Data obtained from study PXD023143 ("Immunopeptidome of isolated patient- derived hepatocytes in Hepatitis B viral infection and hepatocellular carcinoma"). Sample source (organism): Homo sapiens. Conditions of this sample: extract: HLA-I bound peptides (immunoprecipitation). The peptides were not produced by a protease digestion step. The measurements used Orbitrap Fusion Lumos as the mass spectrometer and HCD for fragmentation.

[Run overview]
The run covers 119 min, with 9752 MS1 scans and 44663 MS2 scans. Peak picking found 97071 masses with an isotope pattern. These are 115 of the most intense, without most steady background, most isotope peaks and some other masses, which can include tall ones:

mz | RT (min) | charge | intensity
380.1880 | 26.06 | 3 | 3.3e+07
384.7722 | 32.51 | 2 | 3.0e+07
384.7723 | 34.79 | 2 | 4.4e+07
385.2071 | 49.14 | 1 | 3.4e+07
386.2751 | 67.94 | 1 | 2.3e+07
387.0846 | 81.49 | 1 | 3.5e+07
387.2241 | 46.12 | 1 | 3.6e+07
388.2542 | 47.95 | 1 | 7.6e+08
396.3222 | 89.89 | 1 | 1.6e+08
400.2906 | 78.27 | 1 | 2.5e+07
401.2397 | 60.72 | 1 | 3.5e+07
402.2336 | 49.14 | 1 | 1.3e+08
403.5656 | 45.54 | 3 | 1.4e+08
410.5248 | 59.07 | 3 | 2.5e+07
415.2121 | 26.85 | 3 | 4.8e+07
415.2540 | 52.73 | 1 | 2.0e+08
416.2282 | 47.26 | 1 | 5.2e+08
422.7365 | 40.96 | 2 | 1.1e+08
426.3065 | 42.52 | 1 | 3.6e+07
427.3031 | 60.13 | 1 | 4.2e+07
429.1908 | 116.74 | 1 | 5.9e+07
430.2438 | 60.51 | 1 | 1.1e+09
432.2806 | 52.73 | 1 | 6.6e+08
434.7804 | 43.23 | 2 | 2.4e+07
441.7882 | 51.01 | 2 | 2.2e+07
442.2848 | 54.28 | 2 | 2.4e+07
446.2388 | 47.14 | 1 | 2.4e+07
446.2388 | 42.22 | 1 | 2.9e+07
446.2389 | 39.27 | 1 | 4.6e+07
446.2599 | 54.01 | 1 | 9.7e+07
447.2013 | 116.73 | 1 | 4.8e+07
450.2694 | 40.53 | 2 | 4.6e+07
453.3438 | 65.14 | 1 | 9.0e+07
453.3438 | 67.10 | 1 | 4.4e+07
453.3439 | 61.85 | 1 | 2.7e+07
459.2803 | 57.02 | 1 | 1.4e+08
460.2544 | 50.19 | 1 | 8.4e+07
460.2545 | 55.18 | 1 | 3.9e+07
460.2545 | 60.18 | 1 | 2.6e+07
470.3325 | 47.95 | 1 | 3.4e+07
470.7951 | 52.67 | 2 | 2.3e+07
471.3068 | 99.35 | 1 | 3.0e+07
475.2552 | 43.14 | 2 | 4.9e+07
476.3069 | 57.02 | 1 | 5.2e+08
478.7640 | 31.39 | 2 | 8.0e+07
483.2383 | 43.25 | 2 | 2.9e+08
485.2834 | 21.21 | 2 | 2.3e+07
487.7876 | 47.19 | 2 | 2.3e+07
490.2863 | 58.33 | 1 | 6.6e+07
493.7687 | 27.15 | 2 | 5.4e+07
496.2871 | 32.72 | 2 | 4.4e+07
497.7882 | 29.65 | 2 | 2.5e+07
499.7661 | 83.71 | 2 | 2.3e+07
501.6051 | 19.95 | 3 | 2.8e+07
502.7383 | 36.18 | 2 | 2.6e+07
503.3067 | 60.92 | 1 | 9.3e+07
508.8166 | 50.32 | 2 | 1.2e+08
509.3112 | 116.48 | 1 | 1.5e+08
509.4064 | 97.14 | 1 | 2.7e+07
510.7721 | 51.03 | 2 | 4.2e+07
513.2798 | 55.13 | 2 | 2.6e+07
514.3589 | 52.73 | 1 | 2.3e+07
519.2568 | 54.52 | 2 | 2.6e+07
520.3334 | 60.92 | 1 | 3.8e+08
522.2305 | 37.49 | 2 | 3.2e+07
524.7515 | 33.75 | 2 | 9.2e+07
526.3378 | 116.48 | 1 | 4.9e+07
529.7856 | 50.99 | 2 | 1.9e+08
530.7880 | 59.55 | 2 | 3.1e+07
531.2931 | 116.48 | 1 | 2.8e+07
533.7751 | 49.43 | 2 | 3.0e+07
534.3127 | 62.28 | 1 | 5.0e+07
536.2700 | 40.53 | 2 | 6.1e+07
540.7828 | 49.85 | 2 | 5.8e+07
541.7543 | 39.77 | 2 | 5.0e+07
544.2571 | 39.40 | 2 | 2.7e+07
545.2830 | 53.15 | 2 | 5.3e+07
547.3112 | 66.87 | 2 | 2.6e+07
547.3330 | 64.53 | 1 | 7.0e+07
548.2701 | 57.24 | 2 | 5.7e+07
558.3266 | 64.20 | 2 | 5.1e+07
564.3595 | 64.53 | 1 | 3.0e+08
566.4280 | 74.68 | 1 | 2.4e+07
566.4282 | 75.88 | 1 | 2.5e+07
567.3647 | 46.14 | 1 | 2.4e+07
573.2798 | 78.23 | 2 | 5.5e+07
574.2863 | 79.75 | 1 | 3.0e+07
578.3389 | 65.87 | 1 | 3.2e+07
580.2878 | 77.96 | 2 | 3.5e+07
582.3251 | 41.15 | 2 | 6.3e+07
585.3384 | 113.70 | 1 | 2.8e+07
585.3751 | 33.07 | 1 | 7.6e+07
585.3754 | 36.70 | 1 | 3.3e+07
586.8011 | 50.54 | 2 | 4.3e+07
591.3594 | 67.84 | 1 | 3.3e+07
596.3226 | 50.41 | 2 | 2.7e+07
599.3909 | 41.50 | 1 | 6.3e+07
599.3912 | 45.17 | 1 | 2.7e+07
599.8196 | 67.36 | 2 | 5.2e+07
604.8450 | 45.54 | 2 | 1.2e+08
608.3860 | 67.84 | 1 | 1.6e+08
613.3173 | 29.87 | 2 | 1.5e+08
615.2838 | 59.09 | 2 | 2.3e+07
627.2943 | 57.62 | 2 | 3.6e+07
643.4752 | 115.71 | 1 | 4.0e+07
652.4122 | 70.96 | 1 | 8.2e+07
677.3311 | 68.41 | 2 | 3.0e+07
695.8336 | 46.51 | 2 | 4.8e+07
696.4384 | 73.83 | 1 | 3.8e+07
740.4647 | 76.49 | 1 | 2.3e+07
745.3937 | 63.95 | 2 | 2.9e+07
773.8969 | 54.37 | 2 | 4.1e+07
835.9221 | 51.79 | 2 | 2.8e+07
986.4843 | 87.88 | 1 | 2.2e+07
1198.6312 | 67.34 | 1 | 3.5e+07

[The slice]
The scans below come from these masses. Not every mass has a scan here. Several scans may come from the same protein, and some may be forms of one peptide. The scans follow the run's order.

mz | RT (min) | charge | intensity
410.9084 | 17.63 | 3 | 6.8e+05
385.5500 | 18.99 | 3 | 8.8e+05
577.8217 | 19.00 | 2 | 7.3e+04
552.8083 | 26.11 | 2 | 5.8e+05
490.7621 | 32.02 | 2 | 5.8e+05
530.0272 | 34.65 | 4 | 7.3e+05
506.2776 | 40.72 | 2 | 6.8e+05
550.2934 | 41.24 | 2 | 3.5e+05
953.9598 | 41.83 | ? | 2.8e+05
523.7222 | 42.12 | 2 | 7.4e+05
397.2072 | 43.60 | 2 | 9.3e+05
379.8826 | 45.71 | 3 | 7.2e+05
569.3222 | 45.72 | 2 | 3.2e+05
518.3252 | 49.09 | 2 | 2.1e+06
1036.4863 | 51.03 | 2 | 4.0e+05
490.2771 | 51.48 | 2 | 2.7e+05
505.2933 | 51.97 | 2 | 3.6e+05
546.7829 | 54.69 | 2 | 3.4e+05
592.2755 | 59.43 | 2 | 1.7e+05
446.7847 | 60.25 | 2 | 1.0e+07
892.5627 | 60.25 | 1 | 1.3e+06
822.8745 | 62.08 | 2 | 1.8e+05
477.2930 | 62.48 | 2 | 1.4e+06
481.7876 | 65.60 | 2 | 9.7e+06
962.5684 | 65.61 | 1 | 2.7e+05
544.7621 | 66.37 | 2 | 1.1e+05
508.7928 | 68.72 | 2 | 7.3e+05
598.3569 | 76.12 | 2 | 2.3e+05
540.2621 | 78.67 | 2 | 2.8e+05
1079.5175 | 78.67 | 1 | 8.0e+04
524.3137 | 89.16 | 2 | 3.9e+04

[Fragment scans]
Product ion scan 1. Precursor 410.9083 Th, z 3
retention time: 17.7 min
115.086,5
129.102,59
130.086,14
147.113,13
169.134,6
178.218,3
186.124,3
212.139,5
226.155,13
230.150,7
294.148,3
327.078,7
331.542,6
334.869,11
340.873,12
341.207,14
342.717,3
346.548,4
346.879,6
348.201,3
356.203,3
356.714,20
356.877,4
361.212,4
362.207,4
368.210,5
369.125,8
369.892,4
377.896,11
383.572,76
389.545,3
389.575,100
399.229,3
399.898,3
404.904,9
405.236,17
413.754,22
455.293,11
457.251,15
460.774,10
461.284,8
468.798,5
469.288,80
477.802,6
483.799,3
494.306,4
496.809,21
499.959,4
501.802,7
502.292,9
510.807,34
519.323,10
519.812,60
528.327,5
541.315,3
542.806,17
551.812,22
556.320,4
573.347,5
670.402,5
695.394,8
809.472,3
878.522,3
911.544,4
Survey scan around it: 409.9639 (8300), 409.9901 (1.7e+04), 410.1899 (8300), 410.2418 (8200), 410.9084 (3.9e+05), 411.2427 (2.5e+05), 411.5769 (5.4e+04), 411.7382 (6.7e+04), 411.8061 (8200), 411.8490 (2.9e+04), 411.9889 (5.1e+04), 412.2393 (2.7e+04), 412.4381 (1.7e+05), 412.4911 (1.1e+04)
What each peak is:
389.575: prec-64^3
469.288: b8^2
129.102: y1-18
356.714: b6^2
405.236: b7^2
542.806: b9^2
457.251: b4
130.086: y1-17
147.113: y1
460.774: b8-17^2
404.904: prec-18^3
695.394: b6-17
230.150: y2-64
528.327: a5
556.320: b5
911.544: y8-64
809.472: b7
348.201: b6-17^2
294.148: y2
Assignment: RVSNVRPKM[+15.9949]K
ID confidence: 99%
Next best: none in contention

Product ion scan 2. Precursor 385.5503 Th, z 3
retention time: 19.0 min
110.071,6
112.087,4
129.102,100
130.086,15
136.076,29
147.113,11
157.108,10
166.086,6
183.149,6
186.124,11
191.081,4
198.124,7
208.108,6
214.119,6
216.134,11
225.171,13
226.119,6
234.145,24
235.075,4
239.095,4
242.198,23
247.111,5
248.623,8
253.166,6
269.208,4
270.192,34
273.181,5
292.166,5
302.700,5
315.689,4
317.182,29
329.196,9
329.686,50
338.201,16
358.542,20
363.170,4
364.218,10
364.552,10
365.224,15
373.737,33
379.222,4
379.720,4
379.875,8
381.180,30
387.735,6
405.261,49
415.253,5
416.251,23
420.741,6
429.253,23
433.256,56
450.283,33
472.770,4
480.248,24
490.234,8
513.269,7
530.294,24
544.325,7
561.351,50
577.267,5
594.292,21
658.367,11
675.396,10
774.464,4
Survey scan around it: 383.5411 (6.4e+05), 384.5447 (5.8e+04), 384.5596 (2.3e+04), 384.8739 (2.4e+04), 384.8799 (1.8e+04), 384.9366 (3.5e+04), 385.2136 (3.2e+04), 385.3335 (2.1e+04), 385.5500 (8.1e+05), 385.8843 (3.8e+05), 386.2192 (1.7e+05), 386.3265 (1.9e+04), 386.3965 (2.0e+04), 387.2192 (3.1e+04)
What each peak is:
129.102: y1-18
433.256: b3
329.686: b5-17^2
561.351: b4
405.261: a3
270.192: b2
381.180: y3
136.076: imm(Y)
317.182: y3-64
480.248: y4
234.145: y2
530.294: y5-64
242.198: a2
416.251: y4-64
594.292: y5
338.201: b5^2
130.086: y1-17
216.134: y2-18
186.124: NV-28 internal
658.367: b5-17
147.113: y1
364.552: prec-64^3 isotope
364.218: prec-64^3
675.396: b5
329.196: b5-18^2
379.875: prec-17^3
544.325: b4-17
214.119: NV internal
387.735: b6^2
253.166: b2-17
577.267: y5-17
292.166: YK internal
247.111: VM[+15.9949] internal
379.222: b6-17^2
774.464: b6
235.075: M[+15.9949]S internal
363.170: y3-18
112.087: imm(R-17)
Assignment: RIYKNVM[+15.9949]SK
ID confidence: 99%
Next best: none in contention

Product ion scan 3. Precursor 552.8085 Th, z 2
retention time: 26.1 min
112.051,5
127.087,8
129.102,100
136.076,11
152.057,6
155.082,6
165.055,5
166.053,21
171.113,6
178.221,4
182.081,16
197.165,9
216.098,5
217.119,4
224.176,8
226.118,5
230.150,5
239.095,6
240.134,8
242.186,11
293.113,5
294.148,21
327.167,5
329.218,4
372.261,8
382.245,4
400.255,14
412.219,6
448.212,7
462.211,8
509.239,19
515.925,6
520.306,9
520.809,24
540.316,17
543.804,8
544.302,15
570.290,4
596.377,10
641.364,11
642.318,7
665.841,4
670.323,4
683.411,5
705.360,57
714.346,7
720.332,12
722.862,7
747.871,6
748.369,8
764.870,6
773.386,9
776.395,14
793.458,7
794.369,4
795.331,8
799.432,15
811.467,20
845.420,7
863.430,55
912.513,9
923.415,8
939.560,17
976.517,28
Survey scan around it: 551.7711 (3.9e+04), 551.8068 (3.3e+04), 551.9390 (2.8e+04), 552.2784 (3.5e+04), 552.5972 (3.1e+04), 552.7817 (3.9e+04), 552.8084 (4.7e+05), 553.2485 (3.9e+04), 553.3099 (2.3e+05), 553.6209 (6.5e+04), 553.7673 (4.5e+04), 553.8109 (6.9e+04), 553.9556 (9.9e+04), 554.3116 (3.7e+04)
What each peak is:
705.360: y6
863.430: y8
976.517: y9
520.809: prec-64^2
294.148: y2
166.053: y1
811.467: b8
509.239: y4
939.560: b9
540.316: PVSQK internal
799.432: y8-64
400.255: b4
776.395: y7
242.186: b2
641.364: y6-64
596.377: b6
912.513: y9-64
543.804: prec-18^2
372.261: a4
224.176: b2-18
845.420: y8-18
793.458: b8-18
412.219: PVSQ internal
683.411: b7
230.150: y2-64
216.098: SQ internal
382.245: b4-18
329.218: b3
Assignment: KLSAPVSQKM[+15.9949]
ID confidence: 99%
Next best: none in contention

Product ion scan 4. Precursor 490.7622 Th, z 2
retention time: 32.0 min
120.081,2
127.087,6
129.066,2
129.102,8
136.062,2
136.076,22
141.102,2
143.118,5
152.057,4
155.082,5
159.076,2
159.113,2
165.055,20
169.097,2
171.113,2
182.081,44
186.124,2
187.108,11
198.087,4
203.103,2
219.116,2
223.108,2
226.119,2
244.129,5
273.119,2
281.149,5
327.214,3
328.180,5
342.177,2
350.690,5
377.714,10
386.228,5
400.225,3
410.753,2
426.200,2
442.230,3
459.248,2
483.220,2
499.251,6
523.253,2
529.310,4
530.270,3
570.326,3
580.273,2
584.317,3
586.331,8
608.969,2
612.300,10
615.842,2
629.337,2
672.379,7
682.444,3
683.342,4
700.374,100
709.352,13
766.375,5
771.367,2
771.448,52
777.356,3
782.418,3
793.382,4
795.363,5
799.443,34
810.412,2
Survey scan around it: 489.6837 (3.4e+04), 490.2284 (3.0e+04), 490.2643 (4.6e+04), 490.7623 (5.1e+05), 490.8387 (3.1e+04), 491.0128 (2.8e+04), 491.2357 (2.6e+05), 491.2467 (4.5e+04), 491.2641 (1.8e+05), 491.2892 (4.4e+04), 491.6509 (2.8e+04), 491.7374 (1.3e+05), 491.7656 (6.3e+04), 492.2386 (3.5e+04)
What each peak is:
700.374: b7
771.448: a8
182.081: y1
799.443: b8
136.076: imm(Y)
586.331: b6
672.379: a7
143.118: a2
350.690: b7^2
281.149: y2
529.310: b5
683.342: b7-17
793.382: y7-17
782.418: b8-17
400.225: b8^2
327.214: b3
342.177: b7-17^2
810.412: y7
171.113: b2
273.119: TGN internal
159.076: TG internal
203.103: TT internal
Assignment: AVRTTGNVY
ID confidence: 99%
Next best: none in contention

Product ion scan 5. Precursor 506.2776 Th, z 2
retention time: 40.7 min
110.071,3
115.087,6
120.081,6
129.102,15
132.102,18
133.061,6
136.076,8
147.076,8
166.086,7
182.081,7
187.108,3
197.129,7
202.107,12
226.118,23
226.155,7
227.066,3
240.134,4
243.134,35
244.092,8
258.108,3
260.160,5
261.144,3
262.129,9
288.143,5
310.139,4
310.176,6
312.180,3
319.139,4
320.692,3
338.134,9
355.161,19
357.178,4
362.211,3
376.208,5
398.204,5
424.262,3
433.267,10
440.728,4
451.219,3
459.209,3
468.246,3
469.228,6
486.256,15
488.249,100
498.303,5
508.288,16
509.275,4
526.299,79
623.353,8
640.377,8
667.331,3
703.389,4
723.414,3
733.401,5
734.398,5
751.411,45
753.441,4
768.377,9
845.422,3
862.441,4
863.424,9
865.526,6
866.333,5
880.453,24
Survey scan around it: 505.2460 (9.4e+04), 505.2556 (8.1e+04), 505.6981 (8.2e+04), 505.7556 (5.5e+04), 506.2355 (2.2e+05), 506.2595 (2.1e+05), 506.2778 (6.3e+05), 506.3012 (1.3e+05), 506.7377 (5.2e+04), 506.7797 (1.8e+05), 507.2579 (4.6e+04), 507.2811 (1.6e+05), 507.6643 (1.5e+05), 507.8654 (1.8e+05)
What each peak is:
526.299: b5
751.411: b7
243.134: y2-18
880.453: b8
226.118: PQ internal
355.161: PQE internal
132.102: y1
508.288: b5-18
486.256: y4
863.424: b8-17
623.353: b6
197.129: VP internal
226.155: b2
469.228: y4-17
398.204: PNSV internal
498.303: a5
733.401: b7-18
376.208: b7^2
440.728: b8^2
509.275: b5-17
862.441: b8-18
261.144: y2
312.180: b6^2
723.414: a7
187.108: SV internal
258.108: QE internal
468.246: y4-18
Assignment: KPNSVPQEL
ID confidence: 99%
Next best: none in contention

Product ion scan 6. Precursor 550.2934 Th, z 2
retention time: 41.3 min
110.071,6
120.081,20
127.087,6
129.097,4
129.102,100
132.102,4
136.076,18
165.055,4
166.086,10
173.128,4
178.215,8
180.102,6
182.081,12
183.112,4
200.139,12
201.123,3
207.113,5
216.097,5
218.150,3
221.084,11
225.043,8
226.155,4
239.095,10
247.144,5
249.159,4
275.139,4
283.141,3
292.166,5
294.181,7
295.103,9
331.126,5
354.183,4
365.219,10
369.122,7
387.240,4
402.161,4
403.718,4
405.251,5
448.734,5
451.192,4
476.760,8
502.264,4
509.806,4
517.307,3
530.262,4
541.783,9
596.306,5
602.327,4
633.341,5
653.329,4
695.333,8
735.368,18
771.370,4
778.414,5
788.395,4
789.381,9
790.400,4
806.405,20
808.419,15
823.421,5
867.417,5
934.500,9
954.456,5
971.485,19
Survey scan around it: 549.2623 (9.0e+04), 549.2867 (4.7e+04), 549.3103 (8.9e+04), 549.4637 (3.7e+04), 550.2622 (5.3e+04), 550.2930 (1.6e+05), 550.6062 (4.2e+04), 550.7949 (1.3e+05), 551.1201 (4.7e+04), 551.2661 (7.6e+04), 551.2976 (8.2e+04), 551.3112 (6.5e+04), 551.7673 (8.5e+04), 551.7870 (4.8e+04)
What each peak is:
120.081: imm(F)
806.405: b7
971.485: y8
735.368: b6
136.076: imm(Y)
808.419: y7
166.086: y1
365.219: y3
541.783: prec-17^2
789.381: b7-17
934.500: b8
695.333: y6
294.181: y2
405.251: b3
292.166: b2
954.456: y8-17
778.414: a7
331.126: NTD internal
275.139: b2-17
788.395: b7-18
402.161: NTDA internal
602.327: b5-18
502.264: b4-17
387.240: b3-18
Assignment: KYINTDAKF
ID confidence: 99%
Next best: none in contention

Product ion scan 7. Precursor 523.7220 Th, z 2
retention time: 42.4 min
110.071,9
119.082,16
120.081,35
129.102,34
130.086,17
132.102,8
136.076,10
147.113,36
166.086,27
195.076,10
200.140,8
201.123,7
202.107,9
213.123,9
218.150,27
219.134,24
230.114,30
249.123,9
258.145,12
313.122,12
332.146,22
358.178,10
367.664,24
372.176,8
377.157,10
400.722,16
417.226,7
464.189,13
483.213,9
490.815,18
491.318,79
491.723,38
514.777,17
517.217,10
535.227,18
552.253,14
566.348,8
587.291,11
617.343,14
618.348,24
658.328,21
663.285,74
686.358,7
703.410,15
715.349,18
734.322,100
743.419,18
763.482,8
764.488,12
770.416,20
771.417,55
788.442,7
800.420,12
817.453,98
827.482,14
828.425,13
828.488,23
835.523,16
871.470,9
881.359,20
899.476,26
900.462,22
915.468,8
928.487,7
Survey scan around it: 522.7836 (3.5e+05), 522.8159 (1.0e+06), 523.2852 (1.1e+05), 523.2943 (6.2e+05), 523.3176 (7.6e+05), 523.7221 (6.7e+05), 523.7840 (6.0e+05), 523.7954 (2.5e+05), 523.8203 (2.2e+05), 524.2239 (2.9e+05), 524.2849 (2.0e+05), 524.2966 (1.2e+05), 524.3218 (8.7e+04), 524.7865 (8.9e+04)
What each peak is:
734.322: b7
663.285: b6
491.723: prec-64^2
120.081: imm(F)
166.086: y1
367.664: b7^2
332.146: b6^2
881.359: b8
535.227: b5
464.189: b4
313.122: y2
377.157: b3
517.217: b5-18
249.123: y2-64
110.071: imm(H)
Assignment: [-17.0265]-QQHSAQAM[+15.9949]F
ID confidence: 99%
Next best: none in contention

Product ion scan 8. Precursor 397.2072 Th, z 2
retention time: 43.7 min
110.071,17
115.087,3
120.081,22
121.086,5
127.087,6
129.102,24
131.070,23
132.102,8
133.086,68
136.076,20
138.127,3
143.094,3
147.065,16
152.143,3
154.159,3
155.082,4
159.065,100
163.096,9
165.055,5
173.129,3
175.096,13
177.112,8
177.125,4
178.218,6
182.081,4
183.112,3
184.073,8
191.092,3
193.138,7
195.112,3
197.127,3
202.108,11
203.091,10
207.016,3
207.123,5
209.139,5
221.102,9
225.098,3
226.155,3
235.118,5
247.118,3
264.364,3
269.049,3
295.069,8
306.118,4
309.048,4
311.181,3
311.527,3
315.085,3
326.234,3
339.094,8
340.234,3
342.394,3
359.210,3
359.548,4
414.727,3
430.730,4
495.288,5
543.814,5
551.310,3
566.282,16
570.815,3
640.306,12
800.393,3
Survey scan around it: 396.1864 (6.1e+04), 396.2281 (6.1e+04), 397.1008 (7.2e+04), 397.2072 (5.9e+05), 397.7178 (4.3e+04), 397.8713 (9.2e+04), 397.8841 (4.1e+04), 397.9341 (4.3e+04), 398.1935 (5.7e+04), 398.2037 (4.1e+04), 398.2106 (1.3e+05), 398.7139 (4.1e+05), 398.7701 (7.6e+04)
What each peak is: no assignments
Assignment: unassigned

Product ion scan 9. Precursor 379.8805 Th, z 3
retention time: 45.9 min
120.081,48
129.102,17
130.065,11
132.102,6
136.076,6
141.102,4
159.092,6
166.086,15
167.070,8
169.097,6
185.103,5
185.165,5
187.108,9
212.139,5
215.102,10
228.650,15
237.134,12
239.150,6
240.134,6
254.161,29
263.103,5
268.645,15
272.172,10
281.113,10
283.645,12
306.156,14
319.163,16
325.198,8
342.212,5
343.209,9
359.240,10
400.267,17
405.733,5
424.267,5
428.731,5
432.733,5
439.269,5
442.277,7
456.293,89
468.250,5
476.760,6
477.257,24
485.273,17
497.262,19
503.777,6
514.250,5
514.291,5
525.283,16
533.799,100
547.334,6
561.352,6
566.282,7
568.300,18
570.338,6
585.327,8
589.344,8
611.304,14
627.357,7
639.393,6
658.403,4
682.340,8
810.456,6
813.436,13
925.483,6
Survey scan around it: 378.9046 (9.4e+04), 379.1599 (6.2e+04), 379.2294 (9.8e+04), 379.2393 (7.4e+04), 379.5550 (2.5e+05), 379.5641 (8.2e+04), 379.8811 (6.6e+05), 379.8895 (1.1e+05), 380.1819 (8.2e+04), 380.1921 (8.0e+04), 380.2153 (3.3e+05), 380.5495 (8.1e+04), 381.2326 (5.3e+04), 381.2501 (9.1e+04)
What each peak is:
533.799: y9^2
456.293: y4
254.161: PR internal
497.262: PRWG internal
568.300: b5
485.273: y8^2
525.283: y9-17^2
228.650: y4^2
611.304: PRWGN internal
813.436: y7
359.240: y3
325.198: b3
682.340: b6
627.357: y6
570.338: y5
476.760: y8-17^2
159.092: imm(W)
132.102: y1
169.097: b2
342.212: y3-17
514.250: RWGN internal
439.269: y4-17
468.250: b8^2
141.102: a2
Assignment: APRWGNPRAL
ID confidence: 99%
Next best: none in contention

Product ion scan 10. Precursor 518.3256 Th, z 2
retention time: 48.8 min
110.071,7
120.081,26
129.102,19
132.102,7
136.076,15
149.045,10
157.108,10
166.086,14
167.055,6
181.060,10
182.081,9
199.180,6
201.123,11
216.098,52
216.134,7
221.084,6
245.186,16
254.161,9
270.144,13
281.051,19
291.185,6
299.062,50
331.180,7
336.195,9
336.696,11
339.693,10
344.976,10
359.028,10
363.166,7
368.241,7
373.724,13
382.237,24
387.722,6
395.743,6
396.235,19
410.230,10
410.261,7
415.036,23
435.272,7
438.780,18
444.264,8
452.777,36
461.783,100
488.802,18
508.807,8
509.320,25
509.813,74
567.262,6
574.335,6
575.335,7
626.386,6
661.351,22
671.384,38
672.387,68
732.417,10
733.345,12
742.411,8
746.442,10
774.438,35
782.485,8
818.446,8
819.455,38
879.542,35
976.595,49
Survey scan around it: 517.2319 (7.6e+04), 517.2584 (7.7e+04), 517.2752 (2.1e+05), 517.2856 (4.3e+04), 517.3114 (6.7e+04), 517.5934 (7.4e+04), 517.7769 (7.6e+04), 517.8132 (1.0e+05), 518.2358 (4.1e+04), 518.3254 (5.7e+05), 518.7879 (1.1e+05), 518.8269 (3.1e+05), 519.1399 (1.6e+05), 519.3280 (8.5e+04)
What each peak is:
509.813: prec-17^2
452.777: b8^2
774.438: b7-17
879.542: y8
509.320: prec-18^2
661.351: b6-17
396.235: b7^2
245.186: y2
339.693: b6^2
254.161: b2
444.264: b8-17^2
782.485: y7
331.180: b6-17^2
410.261: b3
132.102: y1
387.722: b7-17^2
626.386: y6
Assignment: RPRPGNILL
ID confidence: 95%
Next best: none in contention

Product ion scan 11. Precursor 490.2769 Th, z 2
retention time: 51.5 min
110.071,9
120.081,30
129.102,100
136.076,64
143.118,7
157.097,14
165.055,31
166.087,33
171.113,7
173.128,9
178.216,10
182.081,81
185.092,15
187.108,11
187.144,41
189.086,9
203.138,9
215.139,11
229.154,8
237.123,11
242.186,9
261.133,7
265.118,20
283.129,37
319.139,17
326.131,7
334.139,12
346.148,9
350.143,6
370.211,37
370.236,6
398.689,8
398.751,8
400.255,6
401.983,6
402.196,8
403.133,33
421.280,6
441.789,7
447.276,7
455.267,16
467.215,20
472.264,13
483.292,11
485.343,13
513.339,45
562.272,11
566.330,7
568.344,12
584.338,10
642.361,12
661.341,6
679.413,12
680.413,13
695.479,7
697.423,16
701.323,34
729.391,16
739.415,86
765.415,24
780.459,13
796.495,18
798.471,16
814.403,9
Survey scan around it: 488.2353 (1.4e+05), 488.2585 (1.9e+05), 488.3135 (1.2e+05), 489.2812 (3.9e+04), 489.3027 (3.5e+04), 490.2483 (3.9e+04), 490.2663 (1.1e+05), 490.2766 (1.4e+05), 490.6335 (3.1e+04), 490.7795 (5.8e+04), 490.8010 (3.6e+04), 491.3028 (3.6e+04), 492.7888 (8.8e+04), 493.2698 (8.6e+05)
What each peak is:
182.081: y1
136.076: imm(Y)
513.339: b5
187.144: a2
283.129: y2
765.415: y7
467.215: y4
265.118: y2-18
798.471: b8
697.423: b7
780.459: b8-18
485.343: a5
679.413: b7-18
215.139: b2
400.255: b4
Assignment: TLKGLPSTY
ID confidence: 99%
Next best: none in contention

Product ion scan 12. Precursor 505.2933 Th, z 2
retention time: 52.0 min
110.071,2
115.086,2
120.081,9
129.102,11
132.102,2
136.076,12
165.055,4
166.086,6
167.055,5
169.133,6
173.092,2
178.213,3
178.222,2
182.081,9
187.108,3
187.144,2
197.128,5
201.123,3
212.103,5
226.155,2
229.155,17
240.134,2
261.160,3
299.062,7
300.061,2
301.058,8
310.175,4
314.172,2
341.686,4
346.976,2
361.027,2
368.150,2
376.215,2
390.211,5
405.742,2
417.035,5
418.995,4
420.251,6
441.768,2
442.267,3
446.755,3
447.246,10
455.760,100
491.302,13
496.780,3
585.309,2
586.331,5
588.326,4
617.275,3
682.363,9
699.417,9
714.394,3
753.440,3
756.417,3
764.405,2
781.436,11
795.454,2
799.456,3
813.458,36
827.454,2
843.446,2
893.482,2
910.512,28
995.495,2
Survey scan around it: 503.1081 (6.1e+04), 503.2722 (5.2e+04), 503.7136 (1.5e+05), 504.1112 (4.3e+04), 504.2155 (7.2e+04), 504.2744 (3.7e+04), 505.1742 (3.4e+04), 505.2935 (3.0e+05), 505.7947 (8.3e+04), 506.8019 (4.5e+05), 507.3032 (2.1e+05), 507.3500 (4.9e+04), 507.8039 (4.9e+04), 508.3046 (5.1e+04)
What each peak is:
455.760: y8^2
813.458: y7
910.512: y8
229.155: y2
781.436: b7
447.246: y8-17^2
699.417: y6
682.363: PNLRNS internal
169.133: a2
197.128: b2
586.331: y5
212.103: PN internal
446.755: y8-18^2
496.780: prec-17^2
753.440: a7
795.454: y7-18
132.102: y1
893.482: y8-17
764.405: b7-17
Assignment: VPNLRNSPL
ID confidence: 95%
Next best: none in contention

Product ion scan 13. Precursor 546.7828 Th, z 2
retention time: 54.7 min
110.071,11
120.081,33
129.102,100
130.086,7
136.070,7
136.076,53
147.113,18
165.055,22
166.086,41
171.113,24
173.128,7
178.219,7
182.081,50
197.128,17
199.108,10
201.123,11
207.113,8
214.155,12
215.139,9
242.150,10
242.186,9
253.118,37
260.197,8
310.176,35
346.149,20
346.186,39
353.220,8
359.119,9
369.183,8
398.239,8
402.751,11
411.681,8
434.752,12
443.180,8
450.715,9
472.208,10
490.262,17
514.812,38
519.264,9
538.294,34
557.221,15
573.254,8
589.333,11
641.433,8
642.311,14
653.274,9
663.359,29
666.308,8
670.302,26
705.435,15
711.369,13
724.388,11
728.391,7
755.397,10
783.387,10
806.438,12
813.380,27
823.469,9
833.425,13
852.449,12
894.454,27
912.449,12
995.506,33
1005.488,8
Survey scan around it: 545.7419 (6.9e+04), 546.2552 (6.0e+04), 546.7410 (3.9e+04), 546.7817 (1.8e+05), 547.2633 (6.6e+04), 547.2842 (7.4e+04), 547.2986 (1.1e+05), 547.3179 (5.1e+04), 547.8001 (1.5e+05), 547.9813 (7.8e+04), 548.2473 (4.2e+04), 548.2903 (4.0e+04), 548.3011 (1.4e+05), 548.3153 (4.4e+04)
What each peak is:
136.076: imm(Y)
182.081: y1
310.176: y2
995.506: y8
894.454: y7
670.302: b6
171.113: a2
557.221: b5
642.311: a6
755.397: a7
199.108: b2
783.387: b7
359.119: DEN internal
653.274: b6-17
443.180: b4
Assignment: PTDENLLKY
ID confidence: 99%
Next best: none in contention

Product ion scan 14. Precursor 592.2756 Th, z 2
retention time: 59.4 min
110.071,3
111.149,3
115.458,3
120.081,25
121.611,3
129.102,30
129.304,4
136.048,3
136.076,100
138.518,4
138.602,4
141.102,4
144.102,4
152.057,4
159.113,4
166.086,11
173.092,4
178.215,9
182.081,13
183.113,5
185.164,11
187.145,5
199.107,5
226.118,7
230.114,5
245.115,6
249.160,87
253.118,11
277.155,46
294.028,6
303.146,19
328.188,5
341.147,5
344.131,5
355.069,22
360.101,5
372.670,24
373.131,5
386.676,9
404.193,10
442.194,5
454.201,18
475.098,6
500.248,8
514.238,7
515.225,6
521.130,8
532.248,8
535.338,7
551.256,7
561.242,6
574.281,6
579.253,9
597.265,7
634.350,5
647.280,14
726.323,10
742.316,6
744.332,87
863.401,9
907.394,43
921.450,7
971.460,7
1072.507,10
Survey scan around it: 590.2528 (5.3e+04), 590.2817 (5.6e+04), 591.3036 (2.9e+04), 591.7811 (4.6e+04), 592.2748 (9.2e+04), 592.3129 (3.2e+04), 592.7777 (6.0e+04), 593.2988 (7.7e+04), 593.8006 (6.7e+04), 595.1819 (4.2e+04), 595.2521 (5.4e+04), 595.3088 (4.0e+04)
What each peak is:
136.076: imm(Y)
249.160: a2
744.332: y6
277.155: b2
907.394: y7
120.081: imm(F)
372.670: y6^2
303.146: y2
454.201: y7^2
647.280: y5
166.086: y1
404.193: y3
726.323: y6-18
579.253: PDQTH internal
863.401: b7-18
532.248: y4
514.238: y4-18
515.225: y4-17
341.147: PDQ internal
442.194: PDQT internal
230.114: QT internal
110.071: imm(H)
Assignment: YLYPDQTHF
ID confidence: 99%
Next best: none in contention

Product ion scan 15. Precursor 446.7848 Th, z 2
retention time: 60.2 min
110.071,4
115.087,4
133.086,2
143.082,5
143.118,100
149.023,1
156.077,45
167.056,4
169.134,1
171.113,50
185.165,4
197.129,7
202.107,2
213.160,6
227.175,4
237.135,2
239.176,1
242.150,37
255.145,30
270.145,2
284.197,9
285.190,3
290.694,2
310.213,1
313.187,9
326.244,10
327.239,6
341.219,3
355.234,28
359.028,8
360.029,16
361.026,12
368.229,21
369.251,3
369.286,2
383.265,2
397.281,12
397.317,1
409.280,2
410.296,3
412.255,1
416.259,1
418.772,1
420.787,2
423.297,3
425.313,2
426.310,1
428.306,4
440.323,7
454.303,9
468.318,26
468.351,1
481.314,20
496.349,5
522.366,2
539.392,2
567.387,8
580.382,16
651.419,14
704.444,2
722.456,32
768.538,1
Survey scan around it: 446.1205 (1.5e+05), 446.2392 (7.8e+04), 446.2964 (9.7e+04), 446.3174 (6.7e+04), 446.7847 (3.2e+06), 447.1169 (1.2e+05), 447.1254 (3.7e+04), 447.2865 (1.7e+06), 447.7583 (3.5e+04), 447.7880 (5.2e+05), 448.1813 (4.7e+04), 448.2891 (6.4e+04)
What each peak is:
143.118: a2
171.113: b2
156.077: y1
242.150: b3
722.456: y7
255.145: y2
355.234: AAVI internal
368.229: y3
481.314: y4
580.382: y5
651.419: y6
397.281: AVIL internal
326.244: VIL internal
284.197: AVI internal
313.187: b4
213.160: VI internal
143.082: AA internal
115.087: AA-28 internal
185.165: VI-28 internal
227.175: IL internal
110.071: imm(H)
341.219: VAAV internal
285.190: a4
290.694: y5^2
237.135: y2-18
425.313: VILV internal
412.255: b5
Assignment: AVAAVILVH
ID confidence: 99%
Next best: none in contention

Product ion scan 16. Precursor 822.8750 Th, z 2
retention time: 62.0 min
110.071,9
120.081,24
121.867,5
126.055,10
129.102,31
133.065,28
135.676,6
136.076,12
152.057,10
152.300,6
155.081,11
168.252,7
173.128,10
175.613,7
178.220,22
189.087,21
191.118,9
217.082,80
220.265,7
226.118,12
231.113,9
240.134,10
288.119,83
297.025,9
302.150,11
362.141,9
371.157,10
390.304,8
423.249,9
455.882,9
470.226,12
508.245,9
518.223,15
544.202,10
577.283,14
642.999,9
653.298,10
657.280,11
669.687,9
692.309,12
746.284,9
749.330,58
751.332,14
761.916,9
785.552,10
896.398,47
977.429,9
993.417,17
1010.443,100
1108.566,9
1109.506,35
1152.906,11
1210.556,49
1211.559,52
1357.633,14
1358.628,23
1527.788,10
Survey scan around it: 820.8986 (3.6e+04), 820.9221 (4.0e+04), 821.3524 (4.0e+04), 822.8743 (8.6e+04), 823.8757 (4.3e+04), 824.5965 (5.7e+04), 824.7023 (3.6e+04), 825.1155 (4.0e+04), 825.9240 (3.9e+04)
What each peak is:
1010.443: y9
288.119: b3
217.082: b2
749.330: y7
1211.559: y11 isotope
1210.556: y11
1109.506: y10
129.102: y1-18
120.081: imm(F)
1358.628: y12 isotope
189.087: a2
993.417: y9-17
518.223: b5-18
577.283: y5
1357.633: y12
692.309: y6
Assignment: SEAFTVNFGDTEEAK
ID confidence: 99%
Next best: none in contention

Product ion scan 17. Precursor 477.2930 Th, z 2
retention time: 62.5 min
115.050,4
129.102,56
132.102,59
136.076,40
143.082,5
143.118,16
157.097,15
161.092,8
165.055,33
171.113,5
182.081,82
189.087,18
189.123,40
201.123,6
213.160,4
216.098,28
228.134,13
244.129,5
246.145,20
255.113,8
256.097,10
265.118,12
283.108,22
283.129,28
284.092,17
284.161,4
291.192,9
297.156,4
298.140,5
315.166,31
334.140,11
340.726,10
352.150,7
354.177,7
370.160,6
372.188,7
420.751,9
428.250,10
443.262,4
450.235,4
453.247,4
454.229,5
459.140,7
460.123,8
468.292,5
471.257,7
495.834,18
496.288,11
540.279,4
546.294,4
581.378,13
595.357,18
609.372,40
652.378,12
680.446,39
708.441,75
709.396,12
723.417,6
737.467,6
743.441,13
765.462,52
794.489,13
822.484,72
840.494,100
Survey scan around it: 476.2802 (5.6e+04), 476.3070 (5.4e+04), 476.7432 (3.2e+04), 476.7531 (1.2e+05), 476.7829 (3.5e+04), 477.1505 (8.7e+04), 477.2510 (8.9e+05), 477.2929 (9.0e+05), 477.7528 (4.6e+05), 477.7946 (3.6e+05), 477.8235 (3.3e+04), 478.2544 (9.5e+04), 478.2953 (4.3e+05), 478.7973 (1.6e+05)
What each peak is:
840.494: y8
708.441: b6
822.484: b8
132.102: y1
129.102: VG-28 internal
765.462: b7
189.123: y2
609.372: b5
680.446: a6
246.145: y3
595.357: PRELV internal
157.097: VG internal
794.489: a8
581.378: a5
743.441: y7
228.134: y3-18
652.378: PRELVG internal
496.288: b4
420.751: y8^2
737.467: a7
171.113: y2-18
468.292: prec-18^2
213.160: LV internal
115.050: GG internal
Assignment: IPRELVGGL
ID confidence: 99%
Next best: none in contention

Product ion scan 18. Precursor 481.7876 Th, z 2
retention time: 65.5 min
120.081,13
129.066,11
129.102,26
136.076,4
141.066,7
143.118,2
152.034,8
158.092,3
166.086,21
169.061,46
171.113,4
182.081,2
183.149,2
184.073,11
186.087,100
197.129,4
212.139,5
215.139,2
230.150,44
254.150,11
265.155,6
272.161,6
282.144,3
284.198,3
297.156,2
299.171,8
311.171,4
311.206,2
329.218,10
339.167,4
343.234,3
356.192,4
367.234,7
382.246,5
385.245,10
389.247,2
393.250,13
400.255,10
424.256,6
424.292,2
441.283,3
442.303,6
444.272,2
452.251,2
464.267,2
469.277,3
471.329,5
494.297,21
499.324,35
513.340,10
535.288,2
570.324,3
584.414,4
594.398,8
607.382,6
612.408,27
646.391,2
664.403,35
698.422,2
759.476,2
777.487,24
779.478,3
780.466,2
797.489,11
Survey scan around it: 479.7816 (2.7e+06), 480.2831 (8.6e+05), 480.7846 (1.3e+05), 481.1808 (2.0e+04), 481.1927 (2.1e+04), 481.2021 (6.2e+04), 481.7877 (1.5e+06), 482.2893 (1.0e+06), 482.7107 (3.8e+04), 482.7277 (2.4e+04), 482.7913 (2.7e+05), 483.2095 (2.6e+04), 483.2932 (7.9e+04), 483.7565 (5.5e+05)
What each peak is:
186.087: b2
169.061: b2-17
230.150: TK internal
664.403: y6
777.487: y7
494.297: y4
166.086: y1
120.081: imm(F)
393.250: y3
254.150: GIT-18 internal
797.489: b8
400.255: GITK internal
385.245: LGIT internal
329.218: TKV internal
299.171: b3
272.161: GIT internal
607.382: y5
442.303: ITKV internal
265.155: y2
212.139: TK-18 internal
356.192: b4
171.113: LG internal
339.167: b4-17
197.129: IT-18 internal
469.277: b5
343.234: ITK internal
779.478: b8-18
570.324: b6
441.283: a5
282.144: b3-17
158.092: a2
284.198: LGI internal
143.118: LG-28 internal
311.206: TKV-18 internal
698.422: b7
452.251: b5-17
780.466: b8-17
444.272: y8-18^2
759.476: y7-18
215.139: IT internal
389.247: y7^2
646.391: y6-18
Assignment: GQLGITKVF
ID confidence: 99%
Next best: none in contention

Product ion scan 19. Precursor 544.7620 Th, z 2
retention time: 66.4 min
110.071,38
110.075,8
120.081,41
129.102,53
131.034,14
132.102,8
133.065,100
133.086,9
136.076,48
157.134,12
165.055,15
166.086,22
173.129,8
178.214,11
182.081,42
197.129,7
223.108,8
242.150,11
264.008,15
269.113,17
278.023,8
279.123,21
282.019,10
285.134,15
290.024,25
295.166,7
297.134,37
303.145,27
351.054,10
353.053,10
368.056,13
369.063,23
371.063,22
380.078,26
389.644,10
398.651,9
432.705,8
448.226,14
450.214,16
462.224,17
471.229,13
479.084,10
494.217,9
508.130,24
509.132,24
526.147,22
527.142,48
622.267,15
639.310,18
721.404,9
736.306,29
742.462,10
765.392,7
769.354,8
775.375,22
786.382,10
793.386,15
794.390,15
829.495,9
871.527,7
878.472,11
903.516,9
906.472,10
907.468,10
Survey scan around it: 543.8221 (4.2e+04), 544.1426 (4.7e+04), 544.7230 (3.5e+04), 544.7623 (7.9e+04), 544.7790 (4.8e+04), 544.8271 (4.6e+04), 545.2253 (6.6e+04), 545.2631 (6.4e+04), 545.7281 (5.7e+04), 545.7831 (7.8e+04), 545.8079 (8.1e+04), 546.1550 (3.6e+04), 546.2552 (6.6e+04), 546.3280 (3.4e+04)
What each peak is:
120.081: imm(F)
110.071: imm(H)
736.306: y6
303.145: y2
166.086: y1
639.310: b6
462.224: b8^2
450.214: y3
285.134: y2-18
622.267: y5
786.382: b7
769.354: b7-17
432.705: y7^2
197.129: a2
Assignment: [-17.0265]-QLKNGDFHF
ID confidence: 99%
Next best: none in contention

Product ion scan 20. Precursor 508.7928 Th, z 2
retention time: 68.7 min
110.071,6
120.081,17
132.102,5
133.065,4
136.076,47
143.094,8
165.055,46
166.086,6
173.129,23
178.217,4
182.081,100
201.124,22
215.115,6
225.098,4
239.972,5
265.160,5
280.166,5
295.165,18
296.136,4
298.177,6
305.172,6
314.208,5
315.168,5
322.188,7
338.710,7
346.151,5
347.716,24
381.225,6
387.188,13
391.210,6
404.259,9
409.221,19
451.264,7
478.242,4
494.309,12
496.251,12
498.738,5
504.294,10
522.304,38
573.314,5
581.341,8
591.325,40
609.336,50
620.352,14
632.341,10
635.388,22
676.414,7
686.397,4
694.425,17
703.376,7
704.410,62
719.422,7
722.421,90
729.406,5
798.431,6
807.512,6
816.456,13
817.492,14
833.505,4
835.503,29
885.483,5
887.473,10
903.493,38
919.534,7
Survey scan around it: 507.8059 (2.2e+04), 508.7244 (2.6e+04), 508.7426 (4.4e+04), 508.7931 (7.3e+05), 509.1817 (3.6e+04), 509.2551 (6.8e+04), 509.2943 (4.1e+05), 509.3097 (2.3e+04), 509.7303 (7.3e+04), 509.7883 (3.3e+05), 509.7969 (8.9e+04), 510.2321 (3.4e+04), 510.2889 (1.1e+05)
What each peak is:
182.081: y1
722.421: b7
704.410: b7-18
609.336: b6
136.076: imm(Y)
591.325: b6-18
522.304: b5
903.493: y8
835.503: b8
173.129: a2
201.124: b2
409.221: SIAH internal
295.165: y2
694.425: a7
817.492: b8-18
816.456: y7
494.309: a5
504.294: b5-18
632.341: y5
581.341: a6
322.188: IAH internal
703.376: y6
451.264: HSLL internal
110.071: imm(H)
305.172: b6^2
807.512: a8
314.208: b3
885.483: y8-18
225.098: HS internal
296.136: AHS internal
Assignment: ISIAHSLLY
ID confidence: 99%
Next best: none in contention

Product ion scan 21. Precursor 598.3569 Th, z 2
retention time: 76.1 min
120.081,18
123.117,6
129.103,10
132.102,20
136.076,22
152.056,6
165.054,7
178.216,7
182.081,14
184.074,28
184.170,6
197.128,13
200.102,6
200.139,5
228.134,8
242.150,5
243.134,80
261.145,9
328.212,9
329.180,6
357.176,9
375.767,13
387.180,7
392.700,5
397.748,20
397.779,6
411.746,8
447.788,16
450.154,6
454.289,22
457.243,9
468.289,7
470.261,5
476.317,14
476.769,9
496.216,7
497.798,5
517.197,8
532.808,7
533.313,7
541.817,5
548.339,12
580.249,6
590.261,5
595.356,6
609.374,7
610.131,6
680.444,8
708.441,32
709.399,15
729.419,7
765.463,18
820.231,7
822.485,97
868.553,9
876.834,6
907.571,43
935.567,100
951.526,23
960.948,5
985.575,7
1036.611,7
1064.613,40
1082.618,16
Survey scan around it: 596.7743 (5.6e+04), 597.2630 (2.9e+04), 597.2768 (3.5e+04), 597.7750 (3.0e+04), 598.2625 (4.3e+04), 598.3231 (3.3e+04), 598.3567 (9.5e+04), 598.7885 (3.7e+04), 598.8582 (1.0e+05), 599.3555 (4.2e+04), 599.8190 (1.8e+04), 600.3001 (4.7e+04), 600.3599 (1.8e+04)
Against scan 17, the neutral mass is about 242.13 Da heavier. Shared peaks include that scan's b5, b6, b7, b8 and y1. Moved by the same mass, divided by the ion's charge: scan 17's y7 to 985.575 (y9 here), y8 to 1082.618 (y10 here), y8^2 to 541.817 (y10^2 here).
What each peak is:
935.567: b9
822.485: b8
243.134: y2-18
907.571: a9
1064.613: b10
708.441: b6
132.102: y1
765.463: b7
1082.618: y10
261.145: y2
357.176: GGLE internal
228.134: GGL internal
680.444: a6
411.746: b8^2
985.575: y9
533.313: b10^2 isotope
609.374: b5
1036.611: a10
532.808: b10^2
468.289: b9^2
595.356: PRELV internal
470.261: y5-18
541.817: y10^2
Assignment: IPRELVGGLEL
ID confidence: 99%
Next best: none in contention

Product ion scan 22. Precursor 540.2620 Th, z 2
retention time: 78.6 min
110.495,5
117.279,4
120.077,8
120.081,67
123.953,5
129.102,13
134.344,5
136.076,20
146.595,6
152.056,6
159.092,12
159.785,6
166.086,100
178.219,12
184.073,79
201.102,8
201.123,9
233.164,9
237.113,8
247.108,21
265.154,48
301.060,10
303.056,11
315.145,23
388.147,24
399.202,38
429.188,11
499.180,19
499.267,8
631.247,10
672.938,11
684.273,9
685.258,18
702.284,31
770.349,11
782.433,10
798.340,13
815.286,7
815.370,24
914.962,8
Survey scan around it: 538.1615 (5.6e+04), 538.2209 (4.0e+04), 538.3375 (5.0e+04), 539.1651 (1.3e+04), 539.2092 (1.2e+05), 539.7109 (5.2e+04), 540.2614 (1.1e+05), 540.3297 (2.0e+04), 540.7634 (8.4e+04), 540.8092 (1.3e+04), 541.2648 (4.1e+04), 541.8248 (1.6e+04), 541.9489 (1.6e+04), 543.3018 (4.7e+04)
What each peak is:
166.086: y1
120.081: imm(F)
265.154: y2
702.284: b6
388.147: NSDA internal
815.370: b7
315.145: b2
685.258: b6-17
798.340: b7-17
159.092: imm(W)
429.188: b3
631.247: b5
684.273: b6-18
Assignment: WQNSDAIVF
ID confidence: 99%
Next best: none in contention

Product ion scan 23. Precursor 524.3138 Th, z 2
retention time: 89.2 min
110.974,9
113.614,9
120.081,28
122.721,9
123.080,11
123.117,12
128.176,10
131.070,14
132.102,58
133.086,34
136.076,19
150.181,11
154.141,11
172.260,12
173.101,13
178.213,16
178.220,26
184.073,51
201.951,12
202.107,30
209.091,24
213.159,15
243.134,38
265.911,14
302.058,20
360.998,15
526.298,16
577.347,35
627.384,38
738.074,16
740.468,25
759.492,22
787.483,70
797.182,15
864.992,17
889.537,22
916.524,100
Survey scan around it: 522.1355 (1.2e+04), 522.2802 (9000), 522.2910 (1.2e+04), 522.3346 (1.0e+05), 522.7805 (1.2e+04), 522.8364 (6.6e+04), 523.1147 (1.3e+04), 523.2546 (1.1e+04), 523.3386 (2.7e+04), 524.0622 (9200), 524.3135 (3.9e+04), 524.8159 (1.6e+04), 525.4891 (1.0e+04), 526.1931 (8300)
What each peak is:
916.524: b8
787.483: b7
132.102: y1
627.384: y5
243.134: y2-18
577.347: b5
740.468: y6
209.091: b2
759.492: a7
213.159: VL internal
Assignment: [-17.0265]-QPVLRPLEL
ID confidence: 99%
Next best: none in contention

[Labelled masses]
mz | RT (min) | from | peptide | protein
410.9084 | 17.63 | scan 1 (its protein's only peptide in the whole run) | RVSNVRPKM[+15.9949]K | USP6NL (rests on one peptide)
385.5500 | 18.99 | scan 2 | RIYKNVM[+15.9949]SK | ACSL4
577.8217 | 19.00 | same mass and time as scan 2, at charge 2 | RIYKNVM[+15.9949]SK | ACSL4
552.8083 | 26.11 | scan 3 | KLSAPVSQKM[+15.9949] | MDFIC
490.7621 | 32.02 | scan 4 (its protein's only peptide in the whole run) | AVRTTGNVY | PPIL2 (rests on one peptide)
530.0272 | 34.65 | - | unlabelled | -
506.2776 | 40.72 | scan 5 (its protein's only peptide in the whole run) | KPNSVPQEL | LIMCH1 (rests on one peptide)
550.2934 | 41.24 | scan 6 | KYINTDAKF | TRPC4AP
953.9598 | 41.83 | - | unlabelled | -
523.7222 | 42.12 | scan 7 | [-17.0265]-QQHSAQAM[+15.9949]F | SEL1L
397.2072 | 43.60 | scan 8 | unlabelled | -
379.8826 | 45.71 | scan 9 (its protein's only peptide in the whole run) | APRWGNPRAL | OAS1 (rests on one peptide)
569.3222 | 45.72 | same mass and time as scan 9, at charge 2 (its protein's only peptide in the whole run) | APRWGNPRAL | OAS1 (rests on one peptide)
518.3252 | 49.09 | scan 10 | RPRPGNILL | TRPC4AP
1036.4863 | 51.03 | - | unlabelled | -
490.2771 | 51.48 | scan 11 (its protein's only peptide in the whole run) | TLKGLPSTY | ASL (rests on one peptide)
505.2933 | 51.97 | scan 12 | VPNLRNSPL | OIT3
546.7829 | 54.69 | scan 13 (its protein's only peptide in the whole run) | PTDENLLKY | MRPL15 (rests on one peptide)
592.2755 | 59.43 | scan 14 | YLYPDQTHF | LPCAT1
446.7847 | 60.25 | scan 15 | AVAAVILVH | PDE2A
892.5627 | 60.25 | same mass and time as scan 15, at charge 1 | AVAAVILVH | PDE2A
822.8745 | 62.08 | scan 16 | SEAFTVNFGDTEEAK | SERPINA1
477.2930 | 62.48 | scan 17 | IPRELVGGL | OIT3
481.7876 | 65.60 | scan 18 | GQLGITKVF | SERPINA1
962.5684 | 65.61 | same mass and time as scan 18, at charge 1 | GQLGITKVF | SERPINA1
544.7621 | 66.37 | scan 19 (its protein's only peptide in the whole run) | [-17.0265]-QLKNGDFHF | SLC9A9 (rests on one peptide)
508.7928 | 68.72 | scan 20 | ISIAHSLLY | PDE2A
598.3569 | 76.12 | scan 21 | IPRELVGGLEL | OIT3
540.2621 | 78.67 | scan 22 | WQNSDAIVF | MARCO
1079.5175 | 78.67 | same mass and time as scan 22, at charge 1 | WQNSDAIVF | MARCO
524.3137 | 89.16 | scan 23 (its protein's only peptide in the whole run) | [-17.0265]-QPVLRPLEL | C2orf42 (rests on one peptide)

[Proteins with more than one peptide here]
- Scans 6 and 10: 2 peptides of Short transient receptor potential channel 4-associated protein (TRPC4AP, Q8TEL6). These scans cover residues 31-39 and 602-610 of its 797 residues.
- Scans 12, 17 and 21: 3 peptides of Oncoprotein-induced transcript 3 protein (OIT3, Q8WWZ8). These scans cover residues 277-287 and 369-377 of its 545 residues.
- Scans 15 and 20: 2 peptides of cGMP-dependent 3',5'-cyclic phosphodiesterase (PDE2A, O00408). These scans cover residues 157-165 and 546-554 of its 941 residues.
- Scans 16 and 18: 2 peptides of Alpha-1-antitrypsin (SERPINA1, P01009). These scans cover residues 164-178 and 328-336 of its 418 residues.